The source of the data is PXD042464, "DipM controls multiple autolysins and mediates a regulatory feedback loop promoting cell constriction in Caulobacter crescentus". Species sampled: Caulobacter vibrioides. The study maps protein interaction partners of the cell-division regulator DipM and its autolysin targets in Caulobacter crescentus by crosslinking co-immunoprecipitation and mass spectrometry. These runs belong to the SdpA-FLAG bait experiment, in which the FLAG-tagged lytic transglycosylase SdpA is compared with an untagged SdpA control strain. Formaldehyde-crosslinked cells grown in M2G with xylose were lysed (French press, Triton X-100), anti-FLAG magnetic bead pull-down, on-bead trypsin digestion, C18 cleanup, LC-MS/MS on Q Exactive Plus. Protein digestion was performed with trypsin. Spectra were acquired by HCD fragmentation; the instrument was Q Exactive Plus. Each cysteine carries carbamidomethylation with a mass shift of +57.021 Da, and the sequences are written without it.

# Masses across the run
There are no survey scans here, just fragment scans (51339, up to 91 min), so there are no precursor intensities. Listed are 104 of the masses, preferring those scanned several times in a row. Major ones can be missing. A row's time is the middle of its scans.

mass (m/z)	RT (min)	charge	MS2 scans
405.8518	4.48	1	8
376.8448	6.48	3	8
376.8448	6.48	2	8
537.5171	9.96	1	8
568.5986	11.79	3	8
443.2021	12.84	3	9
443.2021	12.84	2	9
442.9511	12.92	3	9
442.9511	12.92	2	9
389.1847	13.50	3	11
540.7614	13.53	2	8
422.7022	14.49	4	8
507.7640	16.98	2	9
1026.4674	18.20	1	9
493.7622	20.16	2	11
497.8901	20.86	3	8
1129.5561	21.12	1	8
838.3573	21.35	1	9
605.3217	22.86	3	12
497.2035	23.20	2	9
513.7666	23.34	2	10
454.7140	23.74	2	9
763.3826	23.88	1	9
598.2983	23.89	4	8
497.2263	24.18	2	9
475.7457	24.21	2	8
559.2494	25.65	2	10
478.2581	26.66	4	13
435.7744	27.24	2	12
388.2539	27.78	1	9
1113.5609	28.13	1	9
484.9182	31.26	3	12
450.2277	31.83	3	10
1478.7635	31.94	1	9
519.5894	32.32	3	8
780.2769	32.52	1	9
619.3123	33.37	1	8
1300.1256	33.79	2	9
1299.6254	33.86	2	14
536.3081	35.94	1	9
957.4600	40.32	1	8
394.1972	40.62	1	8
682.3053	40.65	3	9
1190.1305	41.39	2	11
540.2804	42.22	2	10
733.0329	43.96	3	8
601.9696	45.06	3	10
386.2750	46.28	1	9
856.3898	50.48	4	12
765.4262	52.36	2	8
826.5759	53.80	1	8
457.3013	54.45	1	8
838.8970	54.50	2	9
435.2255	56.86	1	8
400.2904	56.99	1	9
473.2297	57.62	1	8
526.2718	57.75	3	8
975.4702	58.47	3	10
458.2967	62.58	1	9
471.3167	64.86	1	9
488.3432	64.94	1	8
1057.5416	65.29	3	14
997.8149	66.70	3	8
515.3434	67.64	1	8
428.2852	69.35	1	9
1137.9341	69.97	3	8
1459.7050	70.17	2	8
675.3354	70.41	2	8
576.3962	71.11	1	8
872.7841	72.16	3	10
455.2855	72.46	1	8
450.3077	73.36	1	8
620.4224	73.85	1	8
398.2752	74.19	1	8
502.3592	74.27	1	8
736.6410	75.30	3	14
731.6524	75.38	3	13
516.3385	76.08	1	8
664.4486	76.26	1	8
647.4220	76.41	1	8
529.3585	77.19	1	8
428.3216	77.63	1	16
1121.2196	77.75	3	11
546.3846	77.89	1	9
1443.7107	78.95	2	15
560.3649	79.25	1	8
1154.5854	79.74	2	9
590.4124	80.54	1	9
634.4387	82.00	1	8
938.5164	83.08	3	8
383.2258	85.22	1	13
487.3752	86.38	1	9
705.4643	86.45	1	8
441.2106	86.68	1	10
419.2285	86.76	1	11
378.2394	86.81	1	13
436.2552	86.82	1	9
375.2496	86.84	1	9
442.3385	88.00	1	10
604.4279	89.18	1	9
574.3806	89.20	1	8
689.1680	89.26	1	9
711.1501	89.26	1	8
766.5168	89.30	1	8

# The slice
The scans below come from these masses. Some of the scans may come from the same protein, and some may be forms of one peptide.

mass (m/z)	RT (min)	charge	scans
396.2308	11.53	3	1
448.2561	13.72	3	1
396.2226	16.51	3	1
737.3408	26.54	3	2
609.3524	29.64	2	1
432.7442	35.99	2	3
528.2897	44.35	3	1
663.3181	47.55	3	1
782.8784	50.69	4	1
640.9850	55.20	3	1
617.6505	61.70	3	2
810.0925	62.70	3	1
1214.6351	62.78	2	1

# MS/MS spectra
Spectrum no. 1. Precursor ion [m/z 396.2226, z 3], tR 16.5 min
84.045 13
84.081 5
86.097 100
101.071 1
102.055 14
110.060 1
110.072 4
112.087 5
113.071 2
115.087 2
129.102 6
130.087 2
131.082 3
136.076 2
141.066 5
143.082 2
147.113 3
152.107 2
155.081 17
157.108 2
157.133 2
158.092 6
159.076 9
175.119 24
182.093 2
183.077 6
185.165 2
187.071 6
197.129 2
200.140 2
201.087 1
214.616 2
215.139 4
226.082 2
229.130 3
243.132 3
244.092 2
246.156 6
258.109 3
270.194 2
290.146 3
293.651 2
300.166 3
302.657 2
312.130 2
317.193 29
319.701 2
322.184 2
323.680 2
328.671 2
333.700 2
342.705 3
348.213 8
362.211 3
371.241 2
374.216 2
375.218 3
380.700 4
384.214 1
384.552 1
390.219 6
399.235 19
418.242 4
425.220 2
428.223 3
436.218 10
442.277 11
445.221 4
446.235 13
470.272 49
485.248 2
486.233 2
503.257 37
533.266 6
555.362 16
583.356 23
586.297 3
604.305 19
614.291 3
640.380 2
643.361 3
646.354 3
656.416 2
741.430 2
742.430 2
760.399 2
What each peak is:
175.119	y1 +R
246.156	y2 +A
317.193	y3 +A
446.235	y4 +E
503.257	y5 +G
604.305	y6 +T
302.657	y6 2+
270.194	b2 +RI
399.235	b3 +E
470.272	b4 +A
583.356	b5 +L
342.705	b6 2+ +T
741.430	b7 +G
157.108	y1-H2O
158.092	y1-NH3
229.130	y2-NH3
300.166	y3-NH3
428.223	y4-H2O
214.616	y4-H2O 2+
485.248	y5-H2O
486.233	y5-NH3
586.297	y6-H2O
293.651	y6-H2O 2+
333.700	b6-H2O 2+
362.211	b7-H2O 2+
371.241	a3
442.277	a4
555.362	a5
390.219	precursor-H2O 3+
115.087	internal AA-CO
131.082	internal TG-CO
141.066	internal TG-H2O
143.082	internal AA
159.076	internal TG
183.077	internal EA-H2O
187.071	internal GE
197.129	internal LT-H2O
201.087	internal EA
215.139	internal LT
243.132	internal IE
258.109	internal GEA
84.045	imm E-H2O
86.097	imm L/I
102.055	imm E
112.087	imm R-NH3
Candidate peptides: {"RIEALTGEAAR": "99%"}
Source protein: Alanine--tRNA ligase (alaS, Q9A5C1)

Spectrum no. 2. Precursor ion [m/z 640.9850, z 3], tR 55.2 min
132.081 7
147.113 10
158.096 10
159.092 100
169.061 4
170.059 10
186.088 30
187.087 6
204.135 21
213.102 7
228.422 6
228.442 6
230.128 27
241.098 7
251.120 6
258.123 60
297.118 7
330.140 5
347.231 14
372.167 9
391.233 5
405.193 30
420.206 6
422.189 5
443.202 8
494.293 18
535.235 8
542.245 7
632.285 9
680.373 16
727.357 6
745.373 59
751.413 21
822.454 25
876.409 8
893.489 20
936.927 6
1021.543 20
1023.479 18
What each peak is:
147.113	y1 +K
347.231	y3 +SI
494.293	y4 +F
680.373	y5 +W
751.413	y6 +A
822.454	y7 +A
893.489	y8 +A
1021.543	y10 +GA
186.088	b2 +AN
372.167	b3 +W
443.202	b4 +A
169.061	b2-NH3
230.128	internal WA-CO
258.123	internal WA
330.140	internal GSGQ
405.193	internal AWF
159.092	imm W
Candidate peptides: {"ANWAGSGQQGAAAAWFSIK": "99%"}
Source protein: Alanine--tRNA ligase (alaS, Q9A5C1)

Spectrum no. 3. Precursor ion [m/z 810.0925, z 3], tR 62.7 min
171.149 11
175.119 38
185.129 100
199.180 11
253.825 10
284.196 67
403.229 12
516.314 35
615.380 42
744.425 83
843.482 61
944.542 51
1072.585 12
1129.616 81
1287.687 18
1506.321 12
What each peak is:
175.119	y1 +R
403.229	y3 +LD
516.314	y4 +L
615.380	y5 +V
744.425	y6 +E
843.482	y7 +V
944.542	y8 +T
1072.585	y9 +Q
1129.616	y10 +G
1287.687	y12 +SA
185.129	b2 +AI
284.196	b3 +V
Candidate peptides: {"AIVVDGAEVESASAGQTVEVLLDR": "99%"}
Source protein: Alanine--tRNA ligase (alaS, Q9A5C1)

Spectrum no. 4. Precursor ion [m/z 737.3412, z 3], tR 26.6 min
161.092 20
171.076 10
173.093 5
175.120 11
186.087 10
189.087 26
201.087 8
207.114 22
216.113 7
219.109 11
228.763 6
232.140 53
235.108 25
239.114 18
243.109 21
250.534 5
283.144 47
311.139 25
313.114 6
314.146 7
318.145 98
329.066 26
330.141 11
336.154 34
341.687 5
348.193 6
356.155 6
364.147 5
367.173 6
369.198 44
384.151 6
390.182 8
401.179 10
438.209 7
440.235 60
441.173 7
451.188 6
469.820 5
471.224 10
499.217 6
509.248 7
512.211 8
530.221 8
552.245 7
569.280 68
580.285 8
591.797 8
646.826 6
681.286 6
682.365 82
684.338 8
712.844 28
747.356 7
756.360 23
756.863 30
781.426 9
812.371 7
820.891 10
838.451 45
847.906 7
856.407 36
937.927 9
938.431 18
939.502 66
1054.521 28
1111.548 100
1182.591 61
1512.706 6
What each peak is:
175.120	y1 +R
232.140	y2 +G
369.198	y3 +H
440.235	y4 +A
569.280	y5 +E
682.365	y6 +I
341.687	y6 2+
781.426	y7 +V
838.451	y8 +G
939.502	y9 +T
1054.521	y10 +D
1111.548	y11 +G
1182.591	y12 +A
591.797	y12 2+
684.338	y14 2+ +GQ
712.844	y15 2+ +G
756.360	y16 2+ +S
820.891	y17 2+ +E
856.407	y18 2+ +A
937.927	y19 2+ +Y
189.087	b2 +TS
336.154	b3 +F
499.217	b4 +Y
646.826	y13-H2O 2+
747.356	y16-H2O 2+
812.371	y17-NH3 2+
847.906	y18-NH3 2+
171.076	b2-H2O
318.145	b3-H2O
552.245	b5-H2O
681.286	b6-H2O
161.092	a2
471.224	a4
173.093	internal AE-CO
186.087	internal GQ
201.087	internal AE
207.114	internal SF-CO
235.108	internal SF
243.109	internal GGQ
283.144	internal FY-CO
311.139	internal FY
314.146	internal GGQA
330.141	internal SGGQ
364.147	internal YAE
756.863	y16 2+ M+1
938.431	y19 2+ M+1
Candidate peptides: {"TSFYAESGGQAGDTGVIEAHGR": "99%"}
Source protein: Alanine--tRNA ligase (alaS, Q9A5C1)

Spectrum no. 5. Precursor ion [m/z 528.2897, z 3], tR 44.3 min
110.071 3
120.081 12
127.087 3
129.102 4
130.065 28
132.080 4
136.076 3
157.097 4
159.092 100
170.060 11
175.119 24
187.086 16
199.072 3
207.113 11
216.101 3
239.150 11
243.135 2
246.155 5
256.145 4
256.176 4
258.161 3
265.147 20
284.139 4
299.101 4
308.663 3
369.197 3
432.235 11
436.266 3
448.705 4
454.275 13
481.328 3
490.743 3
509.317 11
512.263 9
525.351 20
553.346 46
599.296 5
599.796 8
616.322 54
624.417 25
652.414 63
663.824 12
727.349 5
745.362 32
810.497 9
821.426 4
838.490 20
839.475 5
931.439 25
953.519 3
What each peak is:
175.119	y1 +R
246.155	y2 +A
432.235	y3 +W
265.147	y4 2+ +P
616.322	y5 +S
308.663	y5 2+
745.362	y6 +E
931.439	y7 +W
256.176	b2 +VR
454.275	b4 +PT
553.346	b5 +V
652.414	b6 +V
838.490	b7 +W
512.263	y4-NH3
599.296	y5-NH3
727.349	y6-H2O
239.150	b2-NH3
120.081	b2-NH3 2+
436.266	b4-H2O
525.351	a5
624.417	a6
810.497	a7
256.145	internal PW-CO
284.139	internal PW
159.092	imm W
Candidate peptides: {"VRPTVVWESPWAR": "99%"}
Source protein: Poly(3-hydroxyalkanoate) depolymerase (CCNA_00250, A0A0H3C4T8)

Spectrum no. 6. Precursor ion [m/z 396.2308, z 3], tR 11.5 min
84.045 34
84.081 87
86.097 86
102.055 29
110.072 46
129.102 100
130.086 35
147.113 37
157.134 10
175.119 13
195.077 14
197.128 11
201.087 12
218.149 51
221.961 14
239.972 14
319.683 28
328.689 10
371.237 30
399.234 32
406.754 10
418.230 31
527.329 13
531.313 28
What each peak is:
147.113	y1 +K
218.149	y2 +A
418.230	y4 +AE
531.313	y5 +L
399.234	b3 +RLE
527.329	b4 +K
328.689	b5 2+ +E
129.102	y1-H2O
130.086	y1-NH3
319.683	b5-H2O 2+
371.237	a3
201.087	internal AE
84.045	imm E-H2O
84.081	imm K-NH3
86.097	imm L/I
102.055	imm E
Candidate peptides: {"RLEKELAEAK": "99%"}
Source protein: Alanine--tRNA ligase (alaS, Q9A5C1)

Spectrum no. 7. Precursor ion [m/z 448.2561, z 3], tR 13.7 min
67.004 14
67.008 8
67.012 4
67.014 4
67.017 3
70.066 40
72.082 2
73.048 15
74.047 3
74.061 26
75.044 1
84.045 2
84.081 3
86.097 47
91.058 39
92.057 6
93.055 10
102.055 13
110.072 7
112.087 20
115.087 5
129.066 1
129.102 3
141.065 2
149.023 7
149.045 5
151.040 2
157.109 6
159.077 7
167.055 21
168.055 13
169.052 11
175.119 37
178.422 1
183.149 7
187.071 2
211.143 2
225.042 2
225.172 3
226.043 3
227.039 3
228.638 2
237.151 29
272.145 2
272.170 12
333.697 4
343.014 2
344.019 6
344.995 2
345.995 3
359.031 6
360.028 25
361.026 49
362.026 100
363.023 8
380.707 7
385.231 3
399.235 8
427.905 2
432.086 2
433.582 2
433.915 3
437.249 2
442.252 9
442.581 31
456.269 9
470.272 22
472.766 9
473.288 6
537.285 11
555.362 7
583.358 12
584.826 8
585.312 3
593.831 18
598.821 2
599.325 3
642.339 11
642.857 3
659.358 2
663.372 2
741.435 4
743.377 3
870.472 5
Relative to scan 1, this peptide measures about 156.10 Da heavier. Recurring here: that scan's b3, b4, b5 and y1. Shifted by that mass, divided by the ion's charge: that scan's y5 to 659.358 (y6 here), y6 2+ to 380.707 (y7 2+ here).
What each peak is:
175.119	y1 +R
237.151	y4 2+ +AAR
659.358	y6 +GE
380.707	y7 2+ +T
437.249	y8 2+ +L
472.766	y9 2+ +A
537.285	y10 2+ +E
593.831	y11 2+ +I
399.235	b3 +RIE
470.272	b4 +A
583.358	b5 +L
870.472	b8 +TGE
584.826	b11 2+ +AAR
157.109	y1-H2O
385.231	y3-NH3
456.269	y4-NH3
228.638	y4-NH3 2+
585.312	y5-NH3
642.339	y6-NH3
743.377	y7-NH3
333.697	b6-H2O 2+
555.362	a5
442.252	precursor-H2O 3+
442.581	precursor-NH3 3+
74.061	imm T
84.045	imm E-H2O
86.097	imm L/I
102.055	imm E
112.087	imm R-NH3
Candidate peptides: {"RIEALTGEAARR": "99%"}
Source protein: Alanine--tRNA ligase (alaS, Q9A5C1)

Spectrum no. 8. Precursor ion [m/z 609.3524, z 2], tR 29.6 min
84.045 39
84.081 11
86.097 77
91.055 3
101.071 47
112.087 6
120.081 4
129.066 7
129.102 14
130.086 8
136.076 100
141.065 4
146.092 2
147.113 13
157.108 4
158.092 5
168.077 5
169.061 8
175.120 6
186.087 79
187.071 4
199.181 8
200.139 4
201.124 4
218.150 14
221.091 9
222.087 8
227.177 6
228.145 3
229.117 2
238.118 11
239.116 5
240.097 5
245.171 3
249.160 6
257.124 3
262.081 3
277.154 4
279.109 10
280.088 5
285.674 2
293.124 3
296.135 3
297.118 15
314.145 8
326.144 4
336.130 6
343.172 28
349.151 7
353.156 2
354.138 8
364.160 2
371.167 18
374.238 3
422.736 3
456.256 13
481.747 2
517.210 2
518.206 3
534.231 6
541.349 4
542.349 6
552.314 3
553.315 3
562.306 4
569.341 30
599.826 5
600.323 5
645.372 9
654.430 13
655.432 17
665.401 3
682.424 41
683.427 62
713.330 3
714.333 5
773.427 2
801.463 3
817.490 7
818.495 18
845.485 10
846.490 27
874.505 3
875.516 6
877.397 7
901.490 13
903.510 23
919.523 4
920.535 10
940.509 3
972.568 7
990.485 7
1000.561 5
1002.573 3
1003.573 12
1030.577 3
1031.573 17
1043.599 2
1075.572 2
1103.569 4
What each peak is:
147.113	y1 +K
218.150	y2 +A
374.238	y4 +GV
645.372	b5
773.427	b6 +Q
422.736	b7 2+ +A
901.490	b8 +G
1000.561	b9 +V
129.102	y1-H2O
130.086	y1-NH3
200.139	y2-H2O
201.124	y2-NH3
1043.599	y10-H2O
972.568	a9
84.045	imm Q-NH3
84.081	imm K-NH3
86.097	imm L/I
101.071	imm Q
112.087	imm R-NH3
120.081	imm F
Candidate peptides: {"RFLLDQAGVAK": "90%"}
Source protein: Alanine--tRNA ligase (alaS, Q9A5C1)

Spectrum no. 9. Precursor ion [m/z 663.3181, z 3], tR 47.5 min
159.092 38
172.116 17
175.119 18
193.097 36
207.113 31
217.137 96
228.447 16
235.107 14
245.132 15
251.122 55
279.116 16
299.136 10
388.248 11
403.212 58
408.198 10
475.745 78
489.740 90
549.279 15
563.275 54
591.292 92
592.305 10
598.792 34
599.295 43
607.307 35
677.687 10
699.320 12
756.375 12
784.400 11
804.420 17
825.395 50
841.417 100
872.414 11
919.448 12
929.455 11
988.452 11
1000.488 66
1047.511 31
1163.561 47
What each peak is:
175.119	y1 +R
403.212	y3 +PM
591.292	y5 +ST
825.395	y7 +YA
988.452	y8 +Y
872.414	y15 2+
245.132	b2 +ML
408.198	b3 +Y
592.305	b5 +AL
929.455	b8 +HEA
1000.488	b9 +A
1163.561	b10 +Y
699.320	b12 2+ +YA
217.137	a2
Candidate peptides: {"MLYALHEAAYYASTPMR": "99%"}
Source protein: Poly(3-hydroxyalkanoate) depolymerase (CCNA_00250, A0A0H3C4T8)

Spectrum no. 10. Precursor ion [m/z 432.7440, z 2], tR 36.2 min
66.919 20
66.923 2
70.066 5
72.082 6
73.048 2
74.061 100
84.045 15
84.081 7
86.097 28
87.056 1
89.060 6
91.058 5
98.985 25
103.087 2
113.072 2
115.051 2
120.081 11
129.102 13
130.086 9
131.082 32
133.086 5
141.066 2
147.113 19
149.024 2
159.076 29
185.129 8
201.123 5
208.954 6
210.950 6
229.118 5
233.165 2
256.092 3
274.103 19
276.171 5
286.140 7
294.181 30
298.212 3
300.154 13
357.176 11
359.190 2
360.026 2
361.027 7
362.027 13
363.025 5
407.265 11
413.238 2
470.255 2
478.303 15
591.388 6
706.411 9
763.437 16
What each peak is:
147.113	y1 +K
294.181	y2 +F
407.265	y3 +L
478.303	y4 +A
591.388	y5 +I
706.411	y6 +D
763.437	y7 +G
159.076	b2 +TG
274.103	b3 +D
129.102	y1-H2O
130.086	y1-NH3
276.171	y2-H2O
141.066	b2-H2O
256.092	b3-H2O
74.061	a1
131.082	a2
185.129	internal IA
201.123	internal DI-CO
229.118	internal DI
286.140	internal GDI
298.212	internal IAL
300.154	internal DIA
357.176	internal GDIA
413.238	internal DIAL
84.081	imm K-NH3
86.097	imm L/I
120.081	imm F
Candidate peptides: {"TGDIALFK": "99%"}
Source protein: Alanine--tRNA ligase (alaS, Q9A5C1)

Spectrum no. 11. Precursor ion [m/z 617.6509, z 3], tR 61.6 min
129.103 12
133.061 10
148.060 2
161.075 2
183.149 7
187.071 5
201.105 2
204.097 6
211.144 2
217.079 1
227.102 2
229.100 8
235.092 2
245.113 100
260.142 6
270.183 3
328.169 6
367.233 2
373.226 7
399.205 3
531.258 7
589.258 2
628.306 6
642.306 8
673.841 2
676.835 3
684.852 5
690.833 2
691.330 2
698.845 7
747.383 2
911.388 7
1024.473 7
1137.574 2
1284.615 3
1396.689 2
What each peak is:
148.060	y1 +E
245.113	y2 +P
691.330	y12 2+
260.142	b2 +MK
373.226	b3 +L
642.306	b11 2+
1396.689	b12 +I
698.845	b12 2+
747.383	b13 2+ +P
227.102	y2-H2O
183.149	internal LP-CO
187.071	internal GE
211.144	internal LP
Candidate peptides: {"MKLPDLDHGEFIPLPE": "99%"}
Source protein: Pirin-like protein CC_3178 (CC_3178, P58114)

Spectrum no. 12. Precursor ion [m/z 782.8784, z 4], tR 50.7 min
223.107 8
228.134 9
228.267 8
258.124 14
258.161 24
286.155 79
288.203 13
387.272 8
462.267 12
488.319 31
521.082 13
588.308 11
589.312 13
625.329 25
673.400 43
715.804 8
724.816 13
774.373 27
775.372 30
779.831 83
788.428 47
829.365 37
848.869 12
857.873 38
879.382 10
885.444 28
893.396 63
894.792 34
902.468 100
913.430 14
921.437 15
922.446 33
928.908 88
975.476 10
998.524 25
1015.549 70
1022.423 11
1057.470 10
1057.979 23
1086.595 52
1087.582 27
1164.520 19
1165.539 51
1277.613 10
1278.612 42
What each peak is:
288.203	y2 +LR
387.272	y3 +V
488.319	y4 +T
673.400	y6 +NA
788.428	y7 +D
902.468	y8 +N
1015.549	y9 +L
1086.595	y10 +A
715.804	b13 2+
779.831	b14 2+ +Q
829.365	b15 2+ +V
857.873	b16 2+ +G
893.396	b17 2+ +A
928.908	b18 2+ +A
1057.470	b20 2+ +WA
885.444	y8-NH3
998.524	y9-NH3
848.869	b16-H2O 2+
228.134	internal QV
258.124	internal AW
1057.979	b20 2+ M+1
Candidate peptides: {"YEDHDAYGAHTLGQVGAAWALNDNATVLR": "99%"}
Source protein: Vitamin B12 receptor (CCNA_01826, A0A0H3C7I0)

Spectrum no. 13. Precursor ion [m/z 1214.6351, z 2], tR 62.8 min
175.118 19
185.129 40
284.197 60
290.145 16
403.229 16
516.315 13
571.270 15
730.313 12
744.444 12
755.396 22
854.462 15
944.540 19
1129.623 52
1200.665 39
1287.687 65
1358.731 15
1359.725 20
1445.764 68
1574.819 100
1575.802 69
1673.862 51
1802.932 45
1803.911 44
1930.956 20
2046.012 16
Same neutral mass as scan 3, at another charge and at about the same time. Recurring here: scan 3's b2, b3, y1, y3, y4, y8, y10 and y12.
What each peak is:
175.118	y1 +R
290.145	y2 +D
403.229	y3 +L
516.315	y4 +L
944.540	y8
1129.623	y10 +GQ
1200.665	y11 +A
1287.687	y12 +S
1358.731	y13 +A
1445.764	y14 +S
1574.819	y15 +E
1673.862	y16 +V
1802.932	y17 +E
1930.956	y19 +GA
2046.012	y20 +D
185.129	b2 +AI
284.197	b3 +V
755.396	b8
854.462	b9 +V
1359.725	y13 M+1
Candidate peptides: {"AIVVDGAEVESASAGQTVEVLLDR": "99%"}
Source protein: Alanine--tRNA ligase (alaS, Q9A5C1)

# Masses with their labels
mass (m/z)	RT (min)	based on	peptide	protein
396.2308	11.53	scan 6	RLEKELAEAK	alaS
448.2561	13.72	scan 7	RIEALTGEAARR	alaS
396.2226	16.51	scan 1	RIEALTGEAAR	alaS
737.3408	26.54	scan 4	TSFYAESGGQAGDTGVIEAHGR	alaS
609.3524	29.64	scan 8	RFLLDQAGVAK	alaS
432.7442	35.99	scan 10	TGDIALFK	alaS
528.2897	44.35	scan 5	VRPTVVWESPWAR	Poly(3-hydroxyalkanoate) depolymerase (A0A0H3C4T8)
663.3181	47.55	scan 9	MLYALHEAAYYASTPMR	Poly(3-hydroxyalkanoate) depolymerase (A0A0H3C4T8)
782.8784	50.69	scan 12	YEDHDAYGAHTLGQVGAAWALNDNATVLR	Vitamin B12 receptor (A0A0H3C7I0)
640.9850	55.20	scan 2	ANWAGSGQQGAAAAWFSIK	alaS
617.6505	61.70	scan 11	MKLPDLDHGEFIPLPE	CC_3178
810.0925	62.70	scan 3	AIVVDGAEVESASAGQTVEVLLDR	alaS
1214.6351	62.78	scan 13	AIVVDGAEVESASAGQTVEVLLDR	alaS

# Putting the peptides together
- Scans 1, 2, 3, 4, 6, 7, 8, 10 and 13: 8 peptides of Alanine--tRNA ligase (alaS, Q9A5C1). These scans cover residues 431-449, 471-516, 681-688, 701-722 and 748-757 of its 880 residues.
- Scans 5 and 9: 2 peptides of Poly(3-hydroxyalkanoate) depolymerase (CCNA_00250, A0A0H3C4T8). These scans cover residues 1-17 and 76-88 of its 420 residues.